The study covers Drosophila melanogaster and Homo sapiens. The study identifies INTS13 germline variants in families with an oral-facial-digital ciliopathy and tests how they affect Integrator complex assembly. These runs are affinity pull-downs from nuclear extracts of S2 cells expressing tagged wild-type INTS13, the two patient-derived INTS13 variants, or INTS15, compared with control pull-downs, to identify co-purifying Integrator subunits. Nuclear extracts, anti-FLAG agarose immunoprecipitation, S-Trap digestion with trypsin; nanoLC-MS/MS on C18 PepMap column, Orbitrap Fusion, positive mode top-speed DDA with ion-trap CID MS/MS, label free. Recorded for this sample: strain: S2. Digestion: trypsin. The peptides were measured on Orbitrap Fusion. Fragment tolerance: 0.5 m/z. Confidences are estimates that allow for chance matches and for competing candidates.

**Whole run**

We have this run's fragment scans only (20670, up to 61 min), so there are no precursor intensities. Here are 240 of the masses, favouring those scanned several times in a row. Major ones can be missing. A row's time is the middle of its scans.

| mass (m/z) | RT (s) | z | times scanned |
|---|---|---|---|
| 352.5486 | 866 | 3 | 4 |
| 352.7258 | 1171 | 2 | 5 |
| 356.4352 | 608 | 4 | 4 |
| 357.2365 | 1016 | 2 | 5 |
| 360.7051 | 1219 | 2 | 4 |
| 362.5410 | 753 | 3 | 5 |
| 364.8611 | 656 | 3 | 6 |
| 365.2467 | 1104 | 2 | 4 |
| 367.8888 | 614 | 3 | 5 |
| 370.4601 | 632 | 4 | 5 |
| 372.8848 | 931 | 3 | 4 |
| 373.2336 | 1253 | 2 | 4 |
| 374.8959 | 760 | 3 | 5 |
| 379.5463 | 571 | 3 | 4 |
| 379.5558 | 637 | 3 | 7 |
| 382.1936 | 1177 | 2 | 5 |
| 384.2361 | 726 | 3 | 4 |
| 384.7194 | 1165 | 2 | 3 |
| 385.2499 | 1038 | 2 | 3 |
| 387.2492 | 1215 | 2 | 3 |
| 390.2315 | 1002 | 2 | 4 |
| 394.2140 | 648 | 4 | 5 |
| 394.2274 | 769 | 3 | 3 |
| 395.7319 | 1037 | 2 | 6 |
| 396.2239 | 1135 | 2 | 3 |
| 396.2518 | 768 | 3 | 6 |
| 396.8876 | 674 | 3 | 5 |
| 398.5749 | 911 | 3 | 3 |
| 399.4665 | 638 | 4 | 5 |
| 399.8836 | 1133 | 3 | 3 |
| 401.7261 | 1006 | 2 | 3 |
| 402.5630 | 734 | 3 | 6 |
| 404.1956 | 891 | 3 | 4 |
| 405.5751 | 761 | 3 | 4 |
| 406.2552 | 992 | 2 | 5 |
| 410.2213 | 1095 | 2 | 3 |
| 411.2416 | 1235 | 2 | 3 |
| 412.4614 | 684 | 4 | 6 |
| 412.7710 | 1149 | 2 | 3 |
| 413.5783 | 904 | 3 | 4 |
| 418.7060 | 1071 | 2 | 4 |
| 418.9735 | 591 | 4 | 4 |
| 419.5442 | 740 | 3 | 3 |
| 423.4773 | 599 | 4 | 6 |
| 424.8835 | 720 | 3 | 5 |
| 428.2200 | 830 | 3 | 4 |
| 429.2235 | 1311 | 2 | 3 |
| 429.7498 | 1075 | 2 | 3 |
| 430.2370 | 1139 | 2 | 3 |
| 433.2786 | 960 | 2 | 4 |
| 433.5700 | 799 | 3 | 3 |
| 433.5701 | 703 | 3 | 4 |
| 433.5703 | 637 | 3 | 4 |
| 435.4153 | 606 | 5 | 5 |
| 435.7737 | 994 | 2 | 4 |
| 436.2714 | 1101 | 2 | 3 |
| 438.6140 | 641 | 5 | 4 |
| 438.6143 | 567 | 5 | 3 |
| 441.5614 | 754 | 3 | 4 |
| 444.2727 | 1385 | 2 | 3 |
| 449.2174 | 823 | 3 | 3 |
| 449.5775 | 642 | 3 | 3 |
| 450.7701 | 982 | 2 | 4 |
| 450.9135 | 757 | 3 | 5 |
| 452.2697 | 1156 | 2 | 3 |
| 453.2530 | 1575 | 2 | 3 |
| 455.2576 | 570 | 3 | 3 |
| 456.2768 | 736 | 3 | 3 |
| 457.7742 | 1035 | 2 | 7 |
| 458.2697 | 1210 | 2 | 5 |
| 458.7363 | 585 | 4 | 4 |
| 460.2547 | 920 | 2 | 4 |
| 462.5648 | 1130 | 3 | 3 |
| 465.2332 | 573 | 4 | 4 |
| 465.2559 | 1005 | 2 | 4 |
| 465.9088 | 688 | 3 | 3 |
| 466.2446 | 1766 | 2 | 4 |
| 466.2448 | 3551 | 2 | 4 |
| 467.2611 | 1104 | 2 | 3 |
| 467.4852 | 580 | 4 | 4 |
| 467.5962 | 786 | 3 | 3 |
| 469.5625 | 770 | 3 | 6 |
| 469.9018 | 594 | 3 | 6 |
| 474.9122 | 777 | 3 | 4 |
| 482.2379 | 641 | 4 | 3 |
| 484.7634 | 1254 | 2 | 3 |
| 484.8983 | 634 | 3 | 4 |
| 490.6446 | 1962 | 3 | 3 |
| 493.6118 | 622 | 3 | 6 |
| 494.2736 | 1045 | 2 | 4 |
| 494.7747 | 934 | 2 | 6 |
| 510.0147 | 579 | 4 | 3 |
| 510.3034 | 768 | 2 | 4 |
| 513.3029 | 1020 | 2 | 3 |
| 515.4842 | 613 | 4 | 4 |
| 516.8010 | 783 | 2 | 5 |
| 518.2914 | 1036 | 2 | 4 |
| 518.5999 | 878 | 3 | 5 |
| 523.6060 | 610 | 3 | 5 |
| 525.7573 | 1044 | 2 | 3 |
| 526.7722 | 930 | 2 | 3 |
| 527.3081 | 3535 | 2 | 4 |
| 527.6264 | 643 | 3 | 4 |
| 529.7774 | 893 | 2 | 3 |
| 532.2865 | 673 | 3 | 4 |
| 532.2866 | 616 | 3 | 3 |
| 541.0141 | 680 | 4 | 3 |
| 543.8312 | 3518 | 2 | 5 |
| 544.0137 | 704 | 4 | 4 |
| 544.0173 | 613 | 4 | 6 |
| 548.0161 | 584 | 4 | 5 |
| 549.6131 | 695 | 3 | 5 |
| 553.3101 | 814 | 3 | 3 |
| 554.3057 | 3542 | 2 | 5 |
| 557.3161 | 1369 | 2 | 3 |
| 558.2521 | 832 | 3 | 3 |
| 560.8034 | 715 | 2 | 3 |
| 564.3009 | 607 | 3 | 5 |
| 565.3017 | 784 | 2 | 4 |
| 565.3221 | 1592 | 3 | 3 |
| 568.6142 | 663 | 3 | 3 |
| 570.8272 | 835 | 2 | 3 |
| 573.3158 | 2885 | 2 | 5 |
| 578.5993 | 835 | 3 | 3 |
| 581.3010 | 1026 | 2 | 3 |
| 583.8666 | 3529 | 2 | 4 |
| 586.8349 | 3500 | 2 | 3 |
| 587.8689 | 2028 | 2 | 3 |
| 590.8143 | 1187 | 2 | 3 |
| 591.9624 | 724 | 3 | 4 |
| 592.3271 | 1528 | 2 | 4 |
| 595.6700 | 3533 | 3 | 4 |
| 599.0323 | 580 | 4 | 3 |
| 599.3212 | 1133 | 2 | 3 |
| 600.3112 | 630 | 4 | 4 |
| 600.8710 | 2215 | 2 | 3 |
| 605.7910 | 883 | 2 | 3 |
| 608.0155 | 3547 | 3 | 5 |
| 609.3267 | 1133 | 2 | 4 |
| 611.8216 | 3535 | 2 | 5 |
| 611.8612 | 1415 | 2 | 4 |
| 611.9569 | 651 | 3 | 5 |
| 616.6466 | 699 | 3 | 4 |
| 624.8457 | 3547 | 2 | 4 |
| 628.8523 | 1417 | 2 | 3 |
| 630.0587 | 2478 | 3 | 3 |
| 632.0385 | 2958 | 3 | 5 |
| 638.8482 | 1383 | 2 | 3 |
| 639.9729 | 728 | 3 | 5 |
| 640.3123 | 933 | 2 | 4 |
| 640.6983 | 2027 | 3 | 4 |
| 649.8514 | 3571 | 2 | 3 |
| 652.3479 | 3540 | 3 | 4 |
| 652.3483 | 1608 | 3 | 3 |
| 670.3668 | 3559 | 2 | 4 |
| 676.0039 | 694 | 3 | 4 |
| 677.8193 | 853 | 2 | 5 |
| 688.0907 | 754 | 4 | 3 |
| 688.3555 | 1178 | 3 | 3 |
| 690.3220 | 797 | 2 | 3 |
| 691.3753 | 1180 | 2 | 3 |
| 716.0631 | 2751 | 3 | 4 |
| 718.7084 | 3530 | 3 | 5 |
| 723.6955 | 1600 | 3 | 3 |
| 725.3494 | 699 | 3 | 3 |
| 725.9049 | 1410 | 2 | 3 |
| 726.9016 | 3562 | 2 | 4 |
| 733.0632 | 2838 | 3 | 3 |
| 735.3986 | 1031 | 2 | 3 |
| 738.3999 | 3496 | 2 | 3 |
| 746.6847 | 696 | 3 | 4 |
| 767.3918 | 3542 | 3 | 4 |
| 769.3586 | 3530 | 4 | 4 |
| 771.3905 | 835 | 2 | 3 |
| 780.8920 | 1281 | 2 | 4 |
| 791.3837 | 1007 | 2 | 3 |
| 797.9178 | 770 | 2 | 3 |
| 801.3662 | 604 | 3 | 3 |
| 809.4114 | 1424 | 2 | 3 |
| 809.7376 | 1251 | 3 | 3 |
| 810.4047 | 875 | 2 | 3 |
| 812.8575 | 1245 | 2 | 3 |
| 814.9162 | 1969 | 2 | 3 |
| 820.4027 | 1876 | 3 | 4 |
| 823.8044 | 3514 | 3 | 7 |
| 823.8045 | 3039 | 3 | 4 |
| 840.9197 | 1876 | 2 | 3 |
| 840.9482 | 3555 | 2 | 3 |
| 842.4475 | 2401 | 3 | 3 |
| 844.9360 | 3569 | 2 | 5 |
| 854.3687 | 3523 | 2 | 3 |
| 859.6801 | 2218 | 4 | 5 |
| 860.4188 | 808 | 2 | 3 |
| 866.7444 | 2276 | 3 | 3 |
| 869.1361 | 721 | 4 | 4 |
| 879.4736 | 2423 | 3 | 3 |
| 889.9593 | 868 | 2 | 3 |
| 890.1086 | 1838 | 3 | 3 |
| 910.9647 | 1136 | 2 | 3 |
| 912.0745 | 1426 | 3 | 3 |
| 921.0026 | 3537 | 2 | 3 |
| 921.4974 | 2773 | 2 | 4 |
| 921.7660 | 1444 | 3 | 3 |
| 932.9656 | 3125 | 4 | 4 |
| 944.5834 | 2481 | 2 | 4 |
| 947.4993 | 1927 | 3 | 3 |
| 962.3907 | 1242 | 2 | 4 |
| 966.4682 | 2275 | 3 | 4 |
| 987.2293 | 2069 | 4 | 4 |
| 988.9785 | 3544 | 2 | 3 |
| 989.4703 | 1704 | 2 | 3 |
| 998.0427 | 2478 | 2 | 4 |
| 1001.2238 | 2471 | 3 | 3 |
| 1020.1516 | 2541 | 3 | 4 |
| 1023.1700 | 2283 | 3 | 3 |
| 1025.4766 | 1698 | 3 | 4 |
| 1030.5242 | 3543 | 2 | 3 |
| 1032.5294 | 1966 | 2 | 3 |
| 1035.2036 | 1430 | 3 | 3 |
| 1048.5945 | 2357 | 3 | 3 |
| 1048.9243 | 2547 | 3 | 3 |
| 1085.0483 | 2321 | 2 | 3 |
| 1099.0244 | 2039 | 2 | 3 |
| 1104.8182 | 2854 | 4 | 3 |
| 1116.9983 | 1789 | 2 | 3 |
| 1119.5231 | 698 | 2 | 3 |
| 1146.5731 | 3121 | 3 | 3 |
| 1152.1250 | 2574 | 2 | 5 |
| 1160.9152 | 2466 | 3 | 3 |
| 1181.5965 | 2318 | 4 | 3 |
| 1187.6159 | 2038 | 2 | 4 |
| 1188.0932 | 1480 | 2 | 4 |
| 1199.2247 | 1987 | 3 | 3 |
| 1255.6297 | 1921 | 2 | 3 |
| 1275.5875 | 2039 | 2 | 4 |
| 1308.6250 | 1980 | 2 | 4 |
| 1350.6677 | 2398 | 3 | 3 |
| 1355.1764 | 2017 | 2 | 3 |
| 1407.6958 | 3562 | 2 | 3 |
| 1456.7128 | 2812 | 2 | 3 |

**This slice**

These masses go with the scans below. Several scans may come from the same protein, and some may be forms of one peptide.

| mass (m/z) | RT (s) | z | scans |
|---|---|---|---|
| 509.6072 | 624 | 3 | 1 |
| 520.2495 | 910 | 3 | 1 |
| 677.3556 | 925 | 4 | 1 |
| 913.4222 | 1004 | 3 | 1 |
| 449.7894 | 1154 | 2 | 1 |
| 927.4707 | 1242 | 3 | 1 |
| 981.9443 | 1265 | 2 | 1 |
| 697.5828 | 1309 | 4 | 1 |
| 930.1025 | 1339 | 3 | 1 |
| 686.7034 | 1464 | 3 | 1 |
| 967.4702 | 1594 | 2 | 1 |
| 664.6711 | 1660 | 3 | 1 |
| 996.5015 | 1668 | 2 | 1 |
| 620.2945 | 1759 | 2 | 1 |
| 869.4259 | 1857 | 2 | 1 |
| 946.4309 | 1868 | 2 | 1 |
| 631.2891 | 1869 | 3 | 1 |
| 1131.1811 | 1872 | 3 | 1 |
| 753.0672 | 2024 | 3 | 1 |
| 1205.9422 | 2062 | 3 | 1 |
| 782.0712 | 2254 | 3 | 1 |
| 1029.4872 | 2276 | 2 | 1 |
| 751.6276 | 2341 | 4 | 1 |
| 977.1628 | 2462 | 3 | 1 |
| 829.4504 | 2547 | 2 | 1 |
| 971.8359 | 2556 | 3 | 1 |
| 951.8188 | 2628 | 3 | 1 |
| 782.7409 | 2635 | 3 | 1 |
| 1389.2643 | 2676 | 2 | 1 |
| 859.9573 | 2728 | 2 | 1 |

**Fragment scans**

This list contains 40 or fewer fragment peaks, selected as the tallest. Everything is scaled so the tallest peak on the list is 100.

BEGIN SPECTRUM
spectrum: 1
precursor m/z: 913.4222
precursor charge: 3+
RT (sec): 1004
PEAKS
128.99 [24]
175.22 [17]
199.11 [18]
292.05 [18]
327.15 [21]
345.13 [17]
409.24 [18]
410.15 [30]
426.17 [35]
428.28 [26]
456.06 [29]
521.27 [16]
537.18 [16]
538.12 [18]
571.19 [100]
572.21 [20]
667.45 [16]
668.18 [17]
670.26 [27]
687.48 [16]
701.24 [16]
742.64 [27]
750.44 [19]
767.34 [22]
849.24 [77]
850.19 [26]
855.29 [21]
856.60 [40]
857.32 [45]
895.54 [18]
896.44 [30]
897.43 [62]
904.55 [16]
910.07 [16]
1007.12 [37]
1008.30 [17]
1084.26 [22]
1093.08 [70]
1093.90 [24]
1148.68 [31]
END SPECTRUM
Interpretation: TPQVQGDGDQPDQDADTDGKVPEVAR
Certainty: highly likely
From: LP01149p (Dmel\CG12237, Q9VWF0)
What each peak is: 199.11 = b2 | 327.15 = b3 or y3-H2O | 345.13 = y3 | 426.17 = b4 | 428.28 = y8 2+ | 456.06 = y4-H2O | 537.18 = b5-NH3 | 571.19 = y5 | 572.21 = y5 13C | 670.26 = y6 | 855.29 = y8 | 857.32 = y16 2+ | 1007.12 = y19 2+ | 1093.08 = y21 2+

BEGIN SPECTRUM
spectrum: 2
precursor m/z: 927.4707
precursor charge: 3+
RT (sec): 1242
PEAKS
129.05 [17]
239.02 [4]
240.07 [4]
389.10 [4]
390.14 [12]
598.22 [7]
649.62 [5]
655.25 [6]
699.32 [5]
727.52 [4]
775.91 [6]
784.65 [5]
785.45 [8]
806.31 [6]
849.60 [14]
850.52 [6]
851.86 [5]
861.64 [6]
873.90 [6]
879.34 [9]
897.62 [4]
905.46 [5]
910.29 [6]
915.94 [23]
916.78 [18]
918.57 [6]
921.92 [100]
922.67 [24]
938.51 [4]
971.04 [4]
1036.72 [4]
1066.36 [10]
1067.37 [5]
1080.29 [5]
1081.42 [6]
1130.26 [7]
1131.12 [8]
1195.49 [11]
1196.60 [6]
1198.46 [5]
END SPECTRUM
Interpretation: QQQHTSMLEPYKNPNLLRPDWGK
Certainty: highly likely
From: THO complex subunit 6 (thoc6, Q9VTV1)
What each peak is: 129.05 = y1-H2O or b2 2+ | 239.02 = b2-H2O | 240.07 = b2-NH3 | 390.14 = y3 | 655.25 = y11 2+ | 849.60 = y14 2+ | 1066.36 = b9-NH3 | 1067.37 = b9-NH3 13C | 1195.49 = y10 | 1196.60 = y10 13C

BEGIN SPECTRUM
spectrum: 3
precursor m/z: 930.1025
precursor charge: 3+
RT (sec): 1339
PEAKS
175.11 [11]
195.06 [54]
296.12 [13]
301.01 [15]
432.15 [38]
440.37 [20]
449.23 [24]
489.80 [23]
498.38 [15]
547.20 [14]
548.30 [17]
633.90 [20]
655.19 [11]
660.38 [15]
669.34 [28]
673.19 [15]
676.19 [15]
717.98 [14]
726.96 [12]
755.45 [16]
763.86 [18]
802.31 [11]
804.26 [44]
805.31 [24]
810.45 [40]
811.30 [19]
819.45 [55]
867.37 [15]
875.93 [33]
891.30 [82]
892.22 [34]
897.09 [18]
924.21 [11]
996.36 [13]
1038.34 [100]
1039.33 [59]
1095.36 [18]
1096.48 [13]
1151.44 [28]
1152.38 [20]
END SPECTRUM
Interpretation: GHTDYVHSVVGNAN(+0.98)GQIFSGAEDGTVR
Certainty: highly likely
From: THO complex subunit 6 (thoc6, Q9VTV1)
What each peak is: 175.11 = y1 | 195.06 = b2 | 296.12 = b3 | 432.15 = y4 | 449.23 = b8 2+ | 547.20 = y5 | 548.30 = b10 2+ | 633.90 = b12 2+ | 655.19 = b6-H2O | 660.38 = b13-H2O 2+ or y13-NH3 2+ | 669.34 = b13 2+ | 673.19 = b6 | 676.19 = y6 | 726.96 = b14 2+ | 755.45 = b15 2+ | 804.26 = y8 | 805.31 = y8 13C | 819.45 = b16 2+ | 867.37 = b17-NH3 2+ or b17-H2O 2+ | 875.93 = b17 2+ | 891.30 = y9 | 892.22 = y9 13C | 897.09 = y18 2+ | 924.21 = parent-H2O 3+ | 996.36 = b9 | 1038.34 = y10 | 1039.33 = y10 13C | 1095.36 = b10 | 1096.48 = b10 13C | 1151.44 = y11

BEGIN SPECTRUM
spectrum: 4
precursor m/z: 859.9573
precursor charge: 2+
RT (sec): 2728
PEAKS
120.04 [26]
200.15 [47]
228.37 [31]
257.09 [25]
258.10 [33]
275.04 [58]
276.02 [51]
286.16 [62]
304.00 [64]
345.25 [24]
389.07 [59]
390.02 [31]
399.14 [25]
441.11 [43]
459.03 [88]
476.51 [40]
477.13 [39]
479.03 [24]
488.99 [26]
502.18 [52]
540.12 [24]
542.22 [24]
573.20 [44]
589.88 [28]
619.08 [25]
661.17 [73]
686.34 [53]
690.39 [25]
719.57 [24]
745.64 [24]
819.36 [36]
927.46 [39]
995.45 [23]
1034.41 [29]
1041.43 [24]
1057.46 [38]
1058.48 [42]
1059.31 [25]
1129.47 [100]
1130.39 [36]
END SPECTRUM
Interpretation: (+42.01)-MTSDIAMQLIAILEK
Certainty: almost certain
From: Importin subunit beta (Fs(2)Ket, O18388)
What each peak is: 257.09 = b2-H2O | 275.04 = b2 | 389.07 = y3 | 459.03 = b4-H2O | 477.13 = b4 | 502.18 = y4 | 573.20 = y5 | 661.17 = b6 | 686.34 = y6 | 927.46 = y8 | 1041.43 = y9-NH3 | 1058.48 = y9 | 1059.31 = y9 13C | 1129.47 = y10 | 1130.39 = y10 13C

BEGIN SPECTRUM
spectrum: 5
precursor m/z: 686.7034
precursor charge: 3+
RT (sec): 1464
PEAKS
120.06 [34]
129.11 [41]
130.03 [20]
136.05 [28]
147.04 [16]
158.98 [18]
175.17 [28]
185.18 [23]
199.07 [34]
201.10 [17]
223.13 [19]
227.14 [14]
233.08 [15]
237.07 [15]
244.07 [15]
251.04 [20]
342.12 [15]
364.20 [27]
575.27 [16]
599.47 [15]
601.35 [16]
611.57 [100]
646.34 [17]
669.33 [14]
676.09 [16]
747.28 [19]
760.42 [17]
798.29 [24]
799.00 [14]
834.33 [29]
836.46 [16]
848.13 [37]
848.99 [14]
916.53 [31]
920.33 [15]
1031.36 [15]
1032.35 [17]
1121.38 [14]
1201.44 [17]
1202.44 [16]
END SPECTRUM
Interpretation: LLHVSGLHPDEITALATDR
Certainty: almost certain
From: SD06427p (CG9799, Q960D6)
What each peak is: 175.17 = y1 | 199.07 = a2 | 227.14 = b2 | 364.20 = b3 | 575.27 = y5 | 601.35 = y11 2+ | 611.57 = y17 3+ | 646.34 = y6 | 747.28 = y7 | 798.29 = y15 2+ | 834.33 = b16 2+ | 848.13 = y16 2+ | 916.53 = y17 2+ | 1201.44 = y11

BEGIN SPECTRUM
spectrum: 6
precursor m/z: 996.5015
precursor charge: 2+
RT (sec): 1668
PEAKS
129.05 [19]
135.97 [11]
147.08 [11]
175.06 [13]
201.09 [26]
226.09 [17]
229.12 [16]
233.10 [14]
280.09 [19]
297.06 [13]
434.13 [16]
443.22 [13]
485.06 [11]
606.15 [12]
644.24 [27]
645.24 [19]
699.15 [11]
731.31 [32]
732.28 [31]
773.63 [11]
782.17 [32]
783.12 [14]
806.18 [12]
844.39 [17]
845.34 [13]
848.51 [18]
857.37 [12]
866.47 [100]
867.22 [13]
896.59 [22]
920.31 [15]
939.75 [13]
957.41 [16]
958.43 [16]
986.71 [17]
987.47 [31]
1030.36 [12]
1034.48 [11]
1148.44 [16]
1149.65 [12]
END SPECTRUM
Interpretation: IFPQGSDVDINYLAFHR
Certainty: highly likely
From: THO complex subunit 6 (thoc6, Q9VTV1)
What each peak is: 135.97 = imm Y | 175.06 = y1 | 233.10 = a2 | 806.18 = y6 | 844.39 = b8 | 866.47 = y15 2+ | 920.31 = y7 | 987.47 = parent-H2O 2+ | 1148.44 = y9

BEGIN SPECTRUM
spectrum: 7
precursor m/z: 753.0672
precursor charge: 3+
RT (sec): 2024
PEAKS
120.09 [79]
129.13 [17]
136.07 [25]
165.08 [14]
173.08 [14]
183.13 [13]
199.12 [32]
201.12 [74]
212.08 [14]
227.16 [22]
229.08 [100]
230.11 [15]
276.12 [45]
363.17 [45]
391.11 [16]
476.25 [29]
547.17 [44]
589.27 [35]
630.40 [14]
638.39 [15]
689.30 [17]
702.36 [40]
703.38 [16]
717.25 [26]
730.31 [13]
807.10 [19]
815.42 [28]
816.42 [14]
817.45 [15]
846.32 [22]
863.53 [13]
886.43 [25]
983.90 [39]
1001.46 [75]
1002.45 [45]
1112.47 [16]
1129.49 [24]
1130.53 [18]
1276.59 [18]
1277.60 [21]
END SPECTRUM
Interpretation: none found

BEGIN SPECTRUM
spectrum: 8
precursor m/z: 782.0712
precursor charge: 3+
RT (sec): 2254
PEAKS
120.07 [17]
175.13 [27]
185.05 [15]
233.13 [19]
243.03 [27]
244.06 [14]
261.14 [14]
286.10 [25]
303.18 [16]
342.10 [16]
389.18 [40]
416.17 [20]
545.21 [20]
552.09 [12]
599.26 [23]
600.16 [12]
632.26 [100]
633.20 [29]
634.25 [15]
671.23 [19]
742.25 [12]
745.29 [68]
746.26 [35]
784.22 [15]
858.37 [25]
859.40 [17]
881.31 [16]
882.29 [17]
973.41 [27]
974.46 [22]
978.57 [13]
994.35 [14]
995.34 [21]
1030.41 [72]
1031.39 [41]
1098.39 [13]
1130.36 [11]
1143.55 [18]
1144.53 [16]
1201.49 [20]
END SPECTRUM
Interpretation: FLQPIGQC(+57.02)DAALGDLLSELQR
Certainty: almost certain
From: Protein transport protein SEC23 (Sec23, A0A0B4K5Z8)
What each peak is: 120.07 = imm F | 175.13 = y1 | 233.13 = a2 | 243.03 = b2-H2O | 261.14 = b2 | 286.10 = y2-NH3 | 303.18 = y2 | 389.18 = b3 | 416.17 = y3 | 545.21 = y4 | 599.26 = b5 | 600.16 = b5 13C | 632.26 = y5 | 633.20 = y5 13C | 745.29 = y6 | 746.26 = y6 13C | 784.22 = b7 | 858.37 = y7 | 859.40 = y7 13C | 973.41 = y8 | 978.57 = y18 2+ | 1030.41 = y9 | 1031.39 = y9 13C | 1130.36 = b10 | 1143.55 = y10 | 1144.53 = y10 13C | 1201.49 = b11

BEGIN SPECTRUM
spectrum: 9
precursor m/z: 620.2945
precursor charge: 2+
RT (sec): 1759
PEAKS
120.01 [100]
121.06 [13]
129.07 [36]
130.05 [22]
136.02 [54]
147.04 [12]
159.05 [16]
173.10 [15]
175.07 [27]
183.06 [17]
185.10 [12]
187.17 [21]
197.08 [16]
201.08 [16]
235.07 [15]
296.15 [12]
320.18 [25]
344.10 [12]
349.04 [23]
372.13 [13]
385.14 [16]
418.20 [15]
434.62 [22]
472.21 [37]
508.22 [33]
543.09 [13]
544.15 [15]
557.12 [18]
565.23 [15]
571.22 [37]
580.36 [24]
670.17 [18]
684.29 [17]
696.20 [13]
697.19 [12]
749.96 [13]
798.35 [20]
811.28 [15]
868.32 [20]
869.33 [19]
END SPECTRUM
Interpretation: (-17.03)-QIFGDMFKDR
Certainty: almost certain
From: Replication factor C subunit 2 (Rfc37, Q9VX15)
What each peak is: 120.01 = imm F | 175.07 = y1 | 197.08 = a2 | 344.10 = a3 | 372.13 = b3 | 418.20 = y3 | 434.62 = y7 2+ | 508.22 = y8 2+ | 544.15 = b5 | 565.23 = y4 | 696.20 = y5 | 811.28 = y6 | 868.32 = y7

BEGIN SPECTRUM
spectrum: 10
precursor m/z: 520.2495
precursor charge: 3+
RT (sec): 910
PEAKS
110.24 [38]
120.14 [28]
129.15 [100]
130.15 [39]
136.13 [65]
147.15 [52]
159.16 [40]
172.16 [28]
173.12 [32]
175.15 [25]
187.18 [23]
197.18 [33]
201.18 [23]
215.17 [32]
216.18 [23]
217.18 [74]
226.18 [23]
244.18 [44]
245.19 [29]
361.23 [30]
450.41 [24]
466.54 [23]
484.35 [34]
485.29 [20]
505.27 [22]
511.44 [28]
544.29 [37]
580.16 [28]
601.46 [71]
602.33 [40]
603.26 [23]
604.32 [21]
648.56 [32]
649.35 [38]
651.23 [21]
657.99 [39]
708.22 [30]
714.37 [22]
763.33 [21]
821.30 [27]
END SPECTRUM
Interpretation: MIQVHELGAEGC(+57.02)SK
Certainty: almost certain
From: Protein transport protein SEC23 (Sec23, A0A0B4K5Z8)
What each peak is: 110.24 = imm H | 129.15 = y1-H2O | 147.15 = y1 | 187.18 = b3 2+ | 217.18 = a2 | 226.18 = y4 2+ | 544.29 = y10 2+ | 580.16 = y5 | 651.23 = y6 | 657.99 = y12 2+ | 708.22 = y7 | 714.37 = y13 2+ | 821.30 = y8

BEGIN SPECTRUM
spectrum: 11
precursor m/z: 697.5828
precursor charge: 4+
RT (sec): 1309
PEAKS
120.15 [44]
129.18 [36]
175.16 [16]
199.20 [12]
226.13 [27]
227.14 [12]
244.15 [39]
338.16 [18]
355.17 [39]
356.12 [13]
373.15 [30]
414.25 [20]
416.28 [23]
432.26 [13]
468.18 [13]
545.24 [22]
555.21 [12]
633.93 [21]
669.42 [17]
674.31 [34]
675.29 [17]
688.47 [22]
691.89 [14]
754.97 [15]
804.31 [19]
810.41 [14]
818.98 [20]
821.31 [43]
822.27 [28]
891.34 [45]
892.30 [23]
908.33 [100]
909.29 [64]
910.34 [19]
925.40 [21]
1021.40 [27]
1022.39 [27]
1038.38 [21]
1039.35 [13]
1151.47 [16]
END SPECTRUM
Against scan 3, this peptide measures about 0.98 Da lighter. The peaks in common include scan 3's b13 2+, b15 2+, y1, y4, y8, y9, y10 and y11.
Interpretation: GHTDYVHSVVGNANGQIFSGAEDGTVR
Certainty: highly likely
From: THO complex subunit 6 (thoc6, Q9VTV1)
What each peak is: 120.15 = imm F | 175.16 = y1 | 414.25 = y4-H2O | 432.26 = y4 | 633.93 = b12 2+ | 669.42 = b13 2+ | 754.97 = b15 2+ | 804.31 = y8 | 891.34 = y9 | 892.30 = y9 13C | 1021.40 = y10-NH3 or b20 2+ | 1038.38 = y10 | 1039.35 = y10 13C | 1151.47 = y11

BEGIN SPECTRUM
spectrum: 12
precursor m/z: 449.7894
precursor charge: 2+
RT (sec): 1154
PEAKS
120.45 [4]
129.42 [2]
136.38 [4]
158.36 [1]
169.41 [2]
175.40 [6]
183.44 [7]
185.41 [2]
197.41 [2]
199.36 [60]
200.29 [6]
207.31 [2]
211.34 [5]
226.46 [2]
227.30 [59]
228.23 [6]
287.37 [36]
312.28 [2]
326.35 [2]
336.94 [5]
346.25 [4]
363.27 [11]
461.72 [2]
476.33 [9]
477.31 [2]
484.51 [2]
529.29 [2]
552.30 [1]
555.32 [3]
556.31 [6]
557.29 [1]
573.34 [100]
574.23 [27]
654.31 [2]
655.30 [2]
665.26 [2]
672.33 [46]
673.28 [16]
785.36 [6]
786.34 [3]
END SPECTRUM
Interpretation: IIVPITSR
Certainty: almost certain
From: Replication factor C subunit 2 (Rfc37, Q9VX15)
What each peak is: 175.40 = y1 | 199.36 = a2 | 227.30 = b2 | 287.37 = y5 2+ | 326.35 = b3 | 336.94 = y6 2+ | 346.25 = y3-NH3 | 363.27 = y3 | 476.33 = y4 | 477.31 = y4 13C | 555.32 = y5-H2O | 556.31 = y5-NH3 | 557.29 = y5-NH3 13C | 573.34 = y5 | 574.23 = y5 13C | 655.30 = y6-NH3 | 672.33 = y6 | 673.28 = y6 13C | 785.36 = y7 | 786.34 = y7 13C

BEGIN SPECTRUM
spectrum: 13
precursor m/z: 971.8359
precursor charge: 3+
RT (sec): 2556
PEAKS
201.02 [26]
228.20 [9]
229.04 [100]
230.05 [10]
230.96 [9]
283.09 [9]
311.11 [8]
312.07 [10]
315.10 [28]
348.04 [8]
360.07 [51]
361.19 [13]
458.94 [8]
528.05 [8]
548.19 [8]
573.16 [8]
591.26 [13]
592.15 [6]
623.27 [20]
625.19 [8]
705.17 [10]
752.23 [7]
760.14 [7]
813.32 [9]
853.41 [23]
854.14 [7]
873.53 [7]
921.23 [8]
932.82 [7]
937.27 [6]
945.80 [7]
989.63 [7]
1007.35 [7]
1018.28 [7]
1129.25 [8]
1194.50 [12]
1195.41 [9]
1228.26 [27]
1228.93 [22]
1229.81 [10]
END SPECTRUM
Interpretation: DLMVPYSNEIMTVLINNLTEPTIHR
Certainty: highly likely
From: Importin subunit beta (Fs(2)Ket, O18388)
What each peak is: 201.02 = a2 | 229.04 = b2 | 312.07 = y2 | 360.07 = b3 | 361.19 = b3 13C | 623.27 = y5 | 752.23 = y6 | 853.41 = y7 | 932.82 = y16 2+ | 1194.50 = y10 | 1195.41 = y10 13C | 1228.26 = y21 2+

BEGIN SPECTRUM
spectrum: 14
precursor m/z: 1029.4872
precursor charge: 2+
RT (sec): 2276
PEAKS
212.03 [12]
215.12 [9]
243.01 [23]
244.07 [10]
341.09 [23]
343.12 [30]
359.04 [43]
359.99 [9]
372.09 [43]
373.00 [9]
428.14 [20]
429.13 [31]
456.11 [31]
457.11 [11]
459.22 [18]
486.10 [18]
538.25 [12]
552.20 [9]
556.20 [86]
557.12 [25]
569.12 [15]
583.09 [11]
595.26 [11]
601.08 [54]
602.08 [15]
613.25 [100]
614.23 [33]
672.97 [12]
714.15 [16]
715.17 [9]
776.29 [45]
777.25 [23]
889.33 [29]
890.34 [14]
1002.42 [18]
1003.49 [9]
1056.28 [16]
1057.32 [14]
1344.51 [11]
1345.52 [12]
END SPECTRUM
Interpretation: C(+39.99)VEGGDLPNMLLYGPPGTGK
Certainty: more likely than not
From: Replication factor C subunit 2 (Rfc37, Q9VX15), if the peptide is right
What each peak is: 215.12 = a2 | 243.01 = b2 | 372.09 = b3 | 373.00 = b3 13C | 429.13 = b4 | 459.22 = y5 | 486.10 = b5 | 538.25 = y6-H2O | 556.20 = y6 | 557.12 = y6 13C | 583.09 = b6-H2O | 595.26 = y7-H2O | 601.08 = b6 | 602.08 = b6 13C | 613.25 = y7 | 614.23 = y7 13C | 672.97 = y13 2+ | 714.15 = b7 | 715.17 = b7 13C | 776.29 = y8 | 777.25 = y8 13C | 889.33 = y9 | 890.34 = y9 13C | 1002.42 = y10 | 1003.49 = y10 13C | 1056.28 = b10 | 1344.51 = y13

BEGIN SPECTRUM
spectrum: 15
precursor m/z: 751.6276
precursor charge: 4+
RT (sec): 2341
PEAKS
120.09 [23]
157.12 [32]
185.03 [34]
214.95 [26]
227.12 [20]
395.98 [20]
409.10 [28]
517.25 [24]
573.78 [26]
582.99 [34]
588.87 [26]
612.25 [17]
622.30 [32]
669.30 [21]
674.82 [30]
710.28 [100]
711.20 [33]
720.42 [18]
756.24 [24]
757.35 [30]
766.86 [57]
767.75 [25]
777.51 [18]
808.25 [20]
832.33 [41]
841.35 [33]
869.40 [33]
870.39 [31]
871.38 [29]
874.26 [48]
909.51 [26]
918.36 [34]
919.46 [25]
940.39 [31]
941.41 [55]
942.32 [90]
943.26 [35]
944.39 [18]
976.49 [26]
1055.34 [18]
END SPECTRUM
Interpretation: KVHEQDAPQISDAIMTALLTMFNSSAGK
Certainty: highly likely
From: Importin subunit beta (Fs(2)Ket, O18388)
What each peak is: 120.09 = imm F | 517.25 = b9 2+ | 573.78 = b10 2+ | 622.30 = b5 | 674.82 = b12 2+ | 710.28 = y7 | 711.20 = y7 13C | 720.42 = b6-NH3 | 766.86 = b14 2+ | 808.25 = b7 | 832.33 = b15 2+ | 841.35 = y8 | 909.51 = b17-H2O 2+ | 918.36 = b17 2+ | 942.32 = y9 | 943.26 = y9 13C | 1055.34 = y10

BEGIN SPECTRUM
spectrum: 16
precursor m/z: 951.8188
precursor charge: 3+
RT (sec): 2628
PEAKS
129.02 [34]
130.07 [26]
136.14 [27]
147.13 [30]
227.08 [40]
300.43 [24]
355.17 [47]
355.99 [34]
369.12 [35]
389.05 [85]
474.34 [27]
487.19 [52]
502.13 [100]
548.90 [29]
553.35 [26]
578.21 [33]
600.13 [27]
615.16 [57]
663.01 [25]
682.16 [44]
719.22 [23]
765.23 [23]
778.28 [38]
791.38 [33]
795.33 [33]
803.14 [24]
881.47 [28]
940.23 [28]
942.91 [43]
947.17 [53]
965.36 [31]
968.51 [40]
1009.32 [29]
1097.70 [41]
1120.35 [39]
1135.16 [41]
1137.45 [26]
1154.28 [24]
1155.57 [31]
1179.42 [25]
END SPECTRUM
Interpretation: IC(+57.02)DIIPEAAINETYLQTLLEC(+57.02)FVK
Certainty: highly likely
From: Importin subunit beta (Fs(2)Ket, O18388)
What each peak is: 129.02 = y1-H2O | 136.14 = imm Y | 147.13 = y1 | 389.05 = b3 | 502.13 = b4 | 548.90 = b10 2+ | 553.35 = y4 | 615.16 = b5 | 682.16 = y5 | 795.33 = y6 | 965.36 = b9-H2O | 1009.32 = y8 | 1120.35 = y19 2+ | 1137.45 = y9

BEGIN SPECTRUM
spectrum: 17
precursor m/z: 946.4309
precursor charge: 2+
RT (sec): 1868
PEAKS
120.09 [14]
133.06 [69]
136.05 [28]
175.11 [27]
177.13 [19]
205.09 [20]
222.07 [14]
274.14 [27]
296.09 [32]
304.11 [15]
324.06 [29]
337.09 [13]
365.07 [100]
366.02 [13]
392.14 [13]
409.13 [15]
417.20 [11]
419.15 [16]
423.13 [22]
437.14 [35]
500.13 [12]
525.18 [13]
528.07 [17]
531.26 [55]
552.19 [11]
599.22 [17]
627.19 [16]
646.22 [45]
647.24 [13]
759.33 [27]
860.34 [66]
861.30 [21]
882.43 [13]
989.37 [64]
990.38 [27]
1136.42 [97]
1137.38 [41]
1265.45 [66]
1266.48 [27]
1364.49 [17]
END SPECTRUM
Interpretation: GFC(+57.02)YVEFETLDNLER
Certainty: almost certain
From: Eukaryotic translation initiation factor 4H (eIF4H1, X2JC79)
What each peak is: 120.09 = imm F | 136.05 = imm Y | 175.11 = y1 | 177.13 = a2 | 205.09 = b2 | 304.11 = y2 | 337.09 = a3 | 365.07 = b3 | 366.02 = b3 13C | 417.20 = y3 | 500.13 = a4 | 528.07 = b4 | 531.26 = y4 | 599.22 = a5 | 627.19 = b5 | 646.22 = y5 | 647.24 = y5 13C | 759.33 = y6 | 860.34 = y7 | 861.30 = y7 13C | 989.37 = y8 | 990.38 = y8 13C | 1136.42 = y9 | 1137.38 = y9 13C | 1265.45 = y10 | 1266.48 = y10 13C | 1364.49 = y11

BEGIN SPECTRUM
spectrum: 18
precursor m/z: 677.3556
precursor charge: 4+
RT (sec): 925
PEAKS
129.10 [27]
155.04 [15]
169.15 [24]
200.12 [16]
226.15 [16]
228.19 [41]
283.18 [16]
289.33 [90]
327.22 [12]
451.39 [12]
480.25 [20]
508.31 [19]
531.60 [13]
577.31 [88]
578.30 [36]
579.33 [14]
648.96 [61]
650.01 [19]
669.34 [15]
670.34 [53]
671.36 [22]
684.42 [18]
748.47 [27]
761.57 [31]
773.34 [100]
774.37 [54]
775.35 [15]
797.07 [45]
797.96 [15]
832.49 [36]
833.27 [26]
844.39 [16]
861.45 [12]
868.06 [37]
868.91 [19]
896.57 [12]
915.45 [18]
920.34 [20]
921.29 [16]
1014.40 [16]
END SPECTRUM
Interpretation: GAAPGPQQQQHLPGQPAGAAAPVPPAHR
Certainty: almost certain
From: Protein transport protein SEC23 (Sec23, A0A0B4K5Z8)
What each peak is: 129.10 = b2 | 200.12 = b3 | 289.33 = y5 2+ | 480.25 = y4 | 577.31 = y5 | 578.30 = y5 13C | 670.34 = y14 2+ | 684.42 = b14 2+ | 748.47 = b15 2+ | 773.34 = y7 | 774.37 = y7 13C | 797.07 = b16 2+ | 832.49 = b17 2+ | 844.39 = y8 | 896.57 = b19 2+ | 915.45 = y9

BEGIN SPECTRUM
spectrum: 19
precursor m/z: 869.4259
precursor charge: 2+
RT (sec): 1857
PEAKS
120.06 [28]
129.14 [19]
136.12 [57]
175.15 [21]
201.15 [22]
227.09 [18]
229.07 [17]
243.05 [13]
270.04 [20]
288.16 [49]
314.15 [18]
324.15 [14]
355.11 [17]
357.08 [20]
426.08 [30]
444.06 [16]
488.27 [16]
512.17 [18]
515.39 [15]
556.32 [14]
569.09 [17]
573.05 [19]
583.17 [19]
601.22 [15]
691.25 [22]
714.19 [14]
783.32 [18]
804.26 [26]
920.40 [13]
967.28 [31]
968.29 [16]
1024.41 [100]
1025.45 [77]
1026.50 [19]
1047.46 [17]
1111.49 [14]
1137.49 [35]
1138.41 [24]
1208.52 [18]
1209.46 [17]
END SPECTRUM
Interpretation: ESALEAIGYIC(+57.02)QDIR
Certainty: almost certain
From: Importin subunit beta (Fs(2)Ket, O18388)
What each peak is: 136.12 = imm Y | 175.15 = y1 | 270.04 = b3-H2O | 288.16 = y2 | 512.17 = b5-H2O | 583.17 = b6-H2O | 601.22 = b6 | 691.25 = y5 | 714.19 = b7 | 804.26 = y6 | 967.28 = y7 | 968.29 = y7 13C | 1024.41 = y8 | 1025.45 = y8 13C | 1047.46 = b10 | 1137.49 = y9 | 1138.41 = y9 13C | 1208.52 = y10 | 1209.46 = y10 13C

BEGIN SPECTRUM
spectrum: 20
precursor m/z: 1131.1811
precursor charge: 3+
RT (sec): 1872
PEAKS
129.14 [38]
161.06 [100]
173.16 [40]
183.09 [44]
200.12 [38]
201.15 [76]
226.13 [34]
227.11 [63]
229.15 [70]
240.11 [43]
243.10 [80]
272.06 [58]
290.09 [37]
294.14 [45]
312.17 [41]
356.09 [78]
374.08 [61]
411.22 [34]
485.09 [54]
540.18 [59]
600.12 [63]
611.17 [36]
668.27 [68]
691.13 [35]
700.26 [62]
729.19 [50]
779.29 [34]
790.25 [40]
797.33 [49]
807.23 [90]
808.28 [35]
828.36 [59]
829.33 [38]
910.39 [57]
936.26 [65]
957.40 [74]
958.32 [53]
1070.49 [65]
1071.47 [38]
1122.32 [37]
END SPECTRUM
Interpretation: IEMYGNVEGEENDPEEEDELIEKPLTVEAA
Certainty: highly likely
From: THO complex subunit 6 (thoc6, Q9VTV1)
What each peak is: 161.06 = y2 | 243.10 = b2 | 290.09 = y3 | 356.09 = b3-H2O | 374.08 = b3 | 700.26 = y7 | 807.23 = b7 | 808.28 = b7 13C | 828.36 = y8 | 829.33 = y8 13C | 936.26 = b8 | 957.40 = y9 | 958.32 = y9 13C | 1070.49 = y10 | 1071.47 = y10 13C | 1122.32 = b10

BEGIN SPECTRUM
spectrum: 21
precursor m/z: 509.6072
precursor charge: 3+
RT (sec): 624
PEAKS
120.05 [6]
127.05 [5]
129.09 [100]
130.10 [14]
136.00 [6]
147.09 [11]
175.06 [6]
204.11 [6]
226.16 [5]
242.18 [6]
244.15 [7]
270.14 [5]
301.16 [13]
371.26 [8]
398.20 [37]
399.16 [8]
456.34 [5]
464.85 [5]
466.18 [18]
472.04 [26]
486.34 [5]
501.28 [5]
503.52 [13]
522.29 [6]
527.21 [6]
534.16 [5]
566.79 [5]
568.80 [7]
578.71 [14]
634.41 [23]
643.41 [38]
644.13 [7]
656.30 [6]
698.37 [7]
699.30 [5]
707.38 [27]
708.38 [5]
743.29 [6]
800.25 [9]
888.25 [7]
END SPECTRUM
Interpretation: IKELDKGSEEPPGK
Certainty: almost certain
From: THO complex subunit 6 (thoc6, Q9VTV1)
What each peak is: 129.09 = y1-H2O | 147.09 = y1 | 204.11 = y2 | 242.18 = b2 | 301.16 = y3 | 371.26 = b3 | 398.20 = y4 | 399.16 = y4 13C | 464.85 = y9 2+ | 472.04 = y13 3+ | 503.52 = parent-H2O 3+ | 522.29 = y10 2+ | 527.21 = y5 | 578.71 = y11 2+ | 634.41 = y12-H2O 2+ | 643.41 = y12 2+ | 656.30 = y6 | 698.37 = y13-H2O 2+ | 707.38 = y13 2+ | 743.29 = y7 | 800.25 = y8

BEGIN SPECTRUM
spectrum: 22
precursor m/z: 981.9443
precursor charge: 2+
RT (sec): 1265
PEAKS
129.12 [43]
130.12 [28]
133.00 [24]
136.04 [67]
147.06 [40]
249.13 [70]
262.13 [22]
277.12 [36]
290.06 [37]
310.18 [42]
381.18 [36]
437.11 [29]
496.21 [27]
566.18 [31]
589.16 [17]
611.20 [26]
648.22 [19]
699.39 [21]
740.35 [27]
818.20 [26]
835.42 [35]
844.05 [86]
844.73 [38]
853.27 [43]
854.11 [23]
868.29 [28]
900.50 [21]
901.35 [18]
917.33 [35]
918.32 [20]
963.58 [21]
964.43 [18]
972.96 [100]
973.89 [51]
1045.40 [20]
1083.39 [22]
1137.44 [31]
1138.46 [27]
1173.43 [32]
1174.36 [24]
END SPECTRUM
Interpretation: YIC(+57.02)EMEGVKIEDDAYK
Certainty: almost certain
From: Replication factor C subunit 2 (Rfc37, Q9VX15)
What each peak is: 129.12 = y1-H2O | 147.06 = y1 | 249.13 = a2 | 277.12 = b2 | 310.18 = y2 | 381.18 = y3 | 437.11 = b3 | 496.21 = y4 | 566.18 = b4 | 611.20 = y5 | 699.39 = y12 2+ | 740.35 = y6 | 844.05 = y14 2+ | 853.27 = y7 | 854.11 = y7 13C | 900.50 = y15 2+ | 972.96 = parent-H2O 2+ | 1137.44 = y10 | 1138.46 = y10 13C

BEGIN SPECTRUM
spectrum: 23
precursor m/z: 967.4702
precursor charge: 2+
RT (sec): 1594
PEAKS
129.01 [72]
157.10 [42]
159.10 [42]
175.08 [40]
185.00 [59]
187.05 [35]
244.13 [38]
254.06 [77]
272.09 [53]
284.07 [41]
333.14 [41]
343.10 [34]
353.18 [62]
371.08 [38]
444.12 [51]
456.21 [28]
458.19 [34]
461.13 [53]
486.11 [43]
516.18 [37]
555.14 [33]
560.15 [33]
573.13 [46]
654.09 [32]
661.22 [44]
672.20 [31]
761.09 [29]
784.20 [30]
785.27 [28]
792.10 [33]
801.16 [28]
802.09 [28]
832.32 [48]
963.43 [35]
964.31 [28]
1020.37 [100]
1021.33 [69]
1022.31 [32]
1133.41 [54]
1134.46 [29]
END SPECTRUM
Interpretation: SPSVSDVEIGMGNTVQWK
Certainty: almost certain
From: Protein transport protein SEC23 (Sec23, A0A0B4K5Z8)
What each peak is: 129.01 = y1-H2O | 157.10 = a2 | 159.10 = imm W | 185.00 = b2 | 244.13 = a3 | 254.06 = b3-H2O | 272.09 = b3 | 333.14 = y2 | 343.10 = a4 | 371.08 = b4 | 458.19 = b5 | 461.13 = y3 | 555.14 = b6-H2O | 560.15 = y4 | 573.13 = b6 | 661.22 = y5 | 672.20 = b7 | 784.20 = b8-NH3 | 801.16 = b8 | 832.32 = y7 | 963.43 = y8 | 1020.37 = y9 | 1021.33 = y9 13C | 1133.41 = y10 | 1134.46 = y10 13C

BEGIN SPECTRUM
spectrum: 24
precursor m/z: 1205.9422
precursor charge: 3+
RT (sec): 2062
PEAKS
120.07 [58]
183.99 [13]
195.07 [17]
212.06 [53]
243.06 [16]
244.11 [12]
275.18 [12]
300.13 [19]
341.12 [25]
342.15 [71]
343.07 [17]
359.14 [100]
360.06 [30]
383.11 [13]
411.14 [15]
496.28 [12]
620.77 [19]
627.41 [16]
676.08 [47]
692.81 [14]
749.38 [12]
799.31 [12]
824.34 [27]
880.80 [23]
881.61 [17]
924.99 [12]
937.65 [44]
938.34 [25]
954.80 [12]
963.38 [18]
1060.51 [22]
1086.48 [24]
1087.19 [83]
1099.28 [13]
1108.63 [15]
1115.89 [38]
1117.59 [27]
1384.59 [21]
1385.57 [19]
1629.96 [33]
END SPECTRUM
Interpretation: NPFPPQYAAISEQHQPAELIPGFSTIEYTITR
Certainty: highly likely
From: Protein transport protein SEC23 (Sec23, A0A0B4K5Z8)
What each peak is: 120.07 = imm F | 183.99 = a2 | 195.07 = b2-NH3 or y3 2+ | 212.06 = b2 | 341.12 = b3-H2O or b6 2+ | 342.15 = b3-NH3 | 359.14 = b3 | 360.06 = b3 13C | 692.81 = y12 2+ | 749.38 = y13 2+ | 924.99 = y25 3+ | 954.80 = y17 2+ | 1060.51 = b19 2+ | 1087.19 = y19 2+ | 1099.28 = b10 | 1384.59 = y12 | 1385.57 = y12 13C

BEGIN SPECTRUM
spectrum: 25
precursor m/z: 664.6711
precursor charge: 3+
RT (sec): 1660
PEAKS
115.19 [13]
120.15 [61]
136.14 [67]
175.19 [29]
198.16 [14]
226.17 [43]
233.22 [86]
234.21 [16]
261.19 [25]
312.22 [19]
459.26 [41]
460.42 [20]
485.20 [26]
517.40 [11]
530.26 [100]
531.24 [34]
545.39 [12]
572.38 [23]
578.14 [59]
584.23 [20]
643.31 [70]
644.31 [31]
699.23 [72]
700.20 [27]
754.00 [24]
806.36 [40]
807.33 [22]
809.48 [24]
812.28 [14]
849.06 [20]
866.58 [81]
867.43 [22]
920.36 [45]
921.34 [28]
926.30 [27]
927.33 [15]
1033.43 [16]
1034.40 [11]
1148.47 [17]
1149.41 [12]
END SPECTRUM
The same neutral mass as scan 6, at another charge and at about the same time. Shared peaks include that scan's y1, y6, y7, y9 and y15 2+.
Interpretation: IFPQGSDVDINYLAFHR
Certainty: almost certain
From: THO complex subunit 6 (thoc6, Q9VTV1)
What each peak is: 120.15 = imm F | 136.14 = imm Y | 175.19 = y1 | 233.22 = a2 | 261.19 = b2 | 312.22 = y2 | 459.26 = y3 | 517.40 = y8 2+ | 530.26 = y4 | 531.24 = y4 13C | 578.14 = y15 3+ | 643.31 = y5 | 644.31 = y5 13C | 754.00 = y13 2+ | 806.36 = y6 | 807.33 = y6 13C | 866.58 = y15 2+ | 920.36 = y7 | 921.34 = y7 13C | 1033.43 = y8 | 1034.40 = y8 13C | 1148.47 = y9 | 1149.41 = y9 13C

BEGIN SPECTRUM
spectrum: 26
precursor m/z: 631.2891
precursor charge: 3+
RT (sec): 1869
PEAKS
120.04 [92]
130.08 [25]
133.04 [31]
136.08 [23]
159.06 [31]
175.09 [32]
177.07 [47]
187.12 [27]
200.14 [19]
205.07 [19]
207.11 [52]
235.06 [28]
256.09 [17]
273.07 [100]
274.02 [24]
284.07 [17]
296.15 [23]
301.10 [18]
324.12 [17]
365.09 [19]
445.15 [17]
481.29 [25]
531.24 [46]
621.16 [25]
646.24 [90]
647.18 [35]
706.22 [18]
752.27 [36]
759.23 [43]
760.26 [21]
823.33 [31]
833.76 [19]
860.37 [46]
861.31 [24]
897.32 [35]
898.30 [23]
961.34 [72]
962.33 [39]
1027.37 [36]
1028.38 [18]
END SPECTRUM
The same neutral mass as scan 17, at another charge and at about the same time. Recurring here: scan 17's b2, b3, y1, y4, y5, y6 and y7.
Interpretation: GFC(+57.02)YVEFETLDNLER
Certainty: almost certain
From: Eukaryotic translation initiation factor 4H (eIF4H1, X2JC79)
What each peak is: 120.04 = imm F | 136.08 = imm Y | 175.09 = y1 | 177.07 = a2 | 187.12 = b2-H2O | 205.07 = b2 | 324.12 = y5 2+ | 365.09 = b3 | 531.24 = y4 | 646.24 = y5 | 647.18 = y5 13C | 759.23 = y6 | 760.26 = y6 13C | 860.37 = y7 | 861.31 = y7 13C

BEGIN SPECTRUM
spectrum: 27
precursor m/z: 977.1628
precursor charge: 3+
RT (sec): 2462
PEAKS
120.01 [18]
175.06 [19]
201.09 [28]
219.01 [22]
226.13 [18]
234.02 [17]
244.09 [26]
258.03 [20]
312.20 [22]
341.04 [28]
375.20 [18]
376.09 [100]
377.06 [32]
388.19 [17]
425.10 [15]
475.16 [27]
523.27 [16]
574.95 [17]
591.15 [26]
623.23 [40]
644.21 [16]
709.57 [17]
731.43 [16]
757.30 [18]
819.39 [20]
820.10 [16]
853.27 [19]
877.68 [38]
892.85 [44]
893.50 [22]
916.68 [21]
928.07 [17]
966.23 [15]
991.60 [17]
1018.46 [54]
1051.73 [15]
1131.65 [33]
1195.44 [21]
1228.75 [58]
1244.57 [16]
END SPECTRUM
Compared with scan 13, the neutral mass is about 15.98 Da heavier. Shared peaks include that scan's y2, y5 and y7. Shifted by that mass: that scan's b3 to 376.09.
Interpretation: DLM(+15.99)VPYSNEIMTVLINNLTEPTIHR
Certainty: highly likely
From: Importin subunit beta (Fs(2)Ket, O18388)
What each peak is: 175.06 = y1 | 201.09 = a2 | 312.20 = y2 | 376.09 = b3 | 377.06 = b3 13C | 425.10 = y3 | 475.16 = b4 | 623.23 = y5 | 819.39 = y21 3+ | 853.27 = y7 | 916.68 = b16-H2O 2+ | 1244.57 = b22-H2O 2+ or b22-NH3 2+

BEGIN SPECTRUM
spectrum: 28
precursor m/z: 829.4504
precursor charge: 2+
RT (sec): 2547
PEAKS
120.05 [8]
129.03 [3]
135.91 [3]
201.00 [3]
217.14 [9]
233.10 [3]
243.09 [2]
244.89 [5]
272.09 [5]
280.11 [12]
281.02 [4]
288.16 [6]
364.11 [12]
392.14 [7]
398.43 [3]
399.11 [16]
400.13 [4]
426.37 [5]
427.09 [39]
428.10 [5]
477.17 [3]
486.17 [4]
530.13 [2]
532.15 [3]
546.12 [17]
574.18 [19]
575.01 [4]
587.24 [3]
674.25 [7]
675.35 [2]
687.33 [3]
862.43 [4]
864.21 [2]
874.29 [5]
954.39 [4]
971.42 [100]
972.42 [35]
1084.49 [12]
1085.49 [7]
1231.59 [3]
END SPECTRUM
Interpretation: (-17.03)-QAPFFLPTVSGLELR
Certainty: almost certain
From: SD06427p (CG9799, Q960D6)
What each peak is: 120.05 = imm F | 280.11 = b3 | 288.16 = y2 | 399.11 = a4 or y3-H2O | 427.09 = b4 | 428.10 = b4 13C | 477.17 = y9-H2O 2+ | 486.17 = y9 2+ | 530.13 = y4 | 546.12 = a5 | 574.18 = b5 | 575.01 = b5 13C | 587.24 = y5 | 674.25 = y6 | 675.35 = y6 13C | 687.33 = b6 | 874.29 = y8 | 954.39 = y9-NH3 | 971.42 = y9 | 972.42 = y9 13C | 1084.49 = y10 | 1085.49 = y10 13C | 1231.59 = y11

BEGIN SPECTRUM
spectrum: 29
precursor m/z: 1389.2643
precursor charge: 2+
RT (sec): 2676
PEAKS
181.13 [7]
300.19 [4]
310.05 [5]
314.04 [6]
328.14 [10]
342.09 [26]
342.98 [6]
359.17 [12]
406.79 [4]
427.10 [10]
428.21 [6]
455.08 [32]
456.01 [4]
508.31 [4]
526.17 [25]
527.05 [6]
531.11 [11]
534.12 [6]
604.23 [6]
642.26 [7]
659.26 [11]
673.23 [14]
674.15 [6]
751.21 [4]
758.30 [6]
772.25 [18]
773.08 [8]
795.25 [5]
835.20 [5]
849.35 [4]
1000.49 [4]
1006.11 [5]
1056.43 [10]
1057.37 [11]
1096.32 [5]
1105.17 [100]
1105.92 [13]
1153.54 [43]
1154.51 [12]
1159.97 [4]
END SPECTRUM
Interpretation: QLPTEPPFIAFVGNLPQGLVQGDVIK
Certainty: highly likely
From: Eukaryotic translation initiation factor 4H (eIF4H1, X2JC79)
What each peak is: 342.09 = y3-NH3 | 359.17 = y3 | 531.11 = y5 | 642.26 = y6-NH3 | 659.26 = y6 | 758.30 = y7 | 1056.43 = y10 | 1105.17 = y21 2+ | 1153.54 = y11 | 1154.51 = y11 13C

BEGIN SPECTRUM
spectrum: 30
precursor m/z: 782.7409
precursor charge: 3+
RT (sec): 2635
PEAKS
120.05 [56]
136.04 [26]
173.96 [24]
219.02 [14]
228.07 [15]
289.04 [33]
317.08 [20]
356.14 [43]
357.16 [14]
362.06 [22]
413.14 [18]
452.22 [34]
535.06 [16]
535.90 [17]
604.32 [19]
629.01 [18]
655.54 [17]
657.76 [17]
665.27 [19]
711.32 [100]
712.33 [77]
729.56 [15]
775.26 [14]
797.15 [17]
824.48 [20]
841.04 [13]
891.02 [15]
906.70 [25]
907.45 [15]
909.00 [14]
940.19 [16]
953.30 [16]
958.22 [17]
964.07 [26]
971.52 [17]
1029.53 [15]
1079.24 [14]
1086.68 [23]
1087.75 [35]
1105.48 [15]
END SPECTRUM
Interpretation: (+42.01)-MDMDLEQLKNDFLPLIAGIK
Certainty: almost certain
From: Bonus, isoform C (bon, A0A0B4KGE5)
What each peak is: 120.05 = imm F | 173.96 = b1 | 289.04 = b2 | 317.08 = y3 | 356.14 = y7 2+ | 535.06 = b4 | 665.27 = y12 2+ | 711.32 = y7 | 824.48 = y8 | 841.04 = y15-H2O 2+ | 906.70 = y16 2+ | 964.07 = y17 2+ | 971.52 = y9 | 1029.53 = y18 2+

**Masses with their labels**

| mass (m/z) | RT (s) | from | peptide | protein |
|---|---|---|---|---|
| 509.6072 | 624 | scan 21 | IKELDKGSEEPPGK | thoc6 |
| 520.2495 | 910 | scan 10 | MIQVHELGAEGC(+57.02)SK | Sec23 |
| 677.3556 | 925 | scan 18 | GAAPGPQQQQHLPGQPAGAAAPVPPAHR | Sec23 |
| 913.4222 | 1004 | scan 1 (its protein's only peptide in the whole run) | TPQVQGDGDQPDQDADTDGKVPEVAR | LP01149p (Q9VWF0) (rests on one peptide) |
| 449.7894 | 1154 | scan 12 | IIVPITSR | Rfc37 |
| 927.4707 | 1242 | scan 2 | QQQHTSMLEPYKNPNLLRPDWGK | thoc6 |
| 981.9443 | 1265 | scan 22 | YIC(+57.02)EMEGVKIEDDAYK | Rfc37 |
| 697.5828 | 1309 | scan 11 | GHTDYVHSVVGNANGQIFSGAEDGTVR | thoc6 |
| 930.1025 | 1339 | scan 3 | GHTDYVHSVVGNAN(+0.98)GQIFSGAEDGTVR | thoc6 |
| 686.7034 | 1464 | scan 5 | LLHVSGLHPDEITALATDR | SD06427p (Q960D6) |
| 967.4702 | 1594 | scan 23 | SPSVSDVEIGMGNTVQWK | Sec23 |
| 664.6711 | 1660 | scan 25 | IFPQGSDVDINYLAFHR | thoc6 |
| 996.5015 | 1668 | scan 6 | IFPQGSDVDINYLAFHR | thoc6 |
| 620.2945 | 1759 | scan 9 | (-17.03)-QIFGDMFKDR | Rfc37 |
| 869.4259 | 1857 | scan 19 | ESALEAIGYIC(+57.02)QDIR | Fs(2)Ket |
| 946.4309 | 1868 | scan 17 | GFC(+57.02)YVEFETLDNLER | eIF4H1 |
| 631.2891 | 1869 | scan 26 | GFC(+57.02)YVEFETLDNLER | eIF4H1 |
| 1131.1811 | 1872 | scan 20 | IEMYGNVEGEENDPEEEDELIEKPLTVEAA | thoc6 |
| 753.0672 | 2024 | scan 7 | unknown | - |
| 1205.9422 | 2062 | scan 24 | NPFPPQYAAISEQHQPAELIPGFSTIEYTITR | Sec23 |
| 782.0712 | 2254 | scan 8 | FLQPIGQC(+57.02)DAALGDLLSELQR | Sec23 |
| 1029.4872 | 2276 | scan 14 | C(+39.99)VEGGDLPNMLLYGPPGTGK (uncertain) | Rfc37, if the peptide is right |
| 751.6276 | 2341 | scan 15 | KVHEQDAPQISDAIMTALLTMFNSSAGK | Fs(2)Ket |
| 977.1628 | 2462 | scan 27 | DLM(+15.99)VPYSNEIMTVLINNLTEPTIHR | Fs(2)Ket |
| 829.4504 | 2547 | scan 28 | (-17.03)-QAPFFLPTVSGLELR | SD06427p (Q960D6) |
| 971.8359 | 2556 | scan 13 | DLMVPYSNEIMTVLINNLTEPTIHR | Fs(2)Ket |
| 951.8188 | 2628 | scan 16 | IC(+57.02)DIIPEAAINETYLQTLLEC(+57.02)FVK | Fs(2)Ket |
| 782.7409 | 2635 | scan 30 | (+42.01)-MDMDLEQLKNDFLPLIAGIK | bon |
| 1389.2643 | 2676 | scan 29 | QLPTEPPFIAFVGNLPQGLVQGDVIK | eIF4H1 |
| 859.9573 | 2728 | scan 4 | (+42.01)-MTSDIAMQLIAILEK | Fs(2)Ket |

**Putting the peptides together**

- Scans 2, 3, 6, 11, 20, 21 and 25: 5 peptides of THO complex subunit 6 (thoc6, Q9VTV1). These scans cover residues 39-52, 55-71, 153-179, 185-207 and 321-350 of its 350 residues.
- Scans 4, 13, 15, 16, 19 and 27: 5 peptides of Importin subunit beta (Fs(2)Ket, O18388). These scans cover residues 1-15, 154-168, 441-464, 599-626 and 689-713 of its 884 residues.
- Scans 5 and 28: 2 peptides of SD06427p (CG9799, Q960D6). These scans cover residues 72-90 and 757-771 of its 922 residues.
- Scans 8, 10, 18, 23 and 24: 5 peptides of Protein transport protein SEC23 (Sec23, A0A0B4K5Z8). These scans cover residues 92-123, 172-185, 209-257 and 438-455 of its 781 residues.
- Scans 9, 12 and 22: 3 peptides of Replication factor C subunit 2 (Rfc37, Q9VX15). These scans cover residues 86-95, 177-184 and 204-219 of its 353 residues. Scan 14 may belong here too.
- Scans 17, 26 and 29: 2 peptides of Eukaryotic translation initiation factor 4H (eIF4H1, X2JC79). These scans cover residues 22-47 and 70-84 of its 388 residues.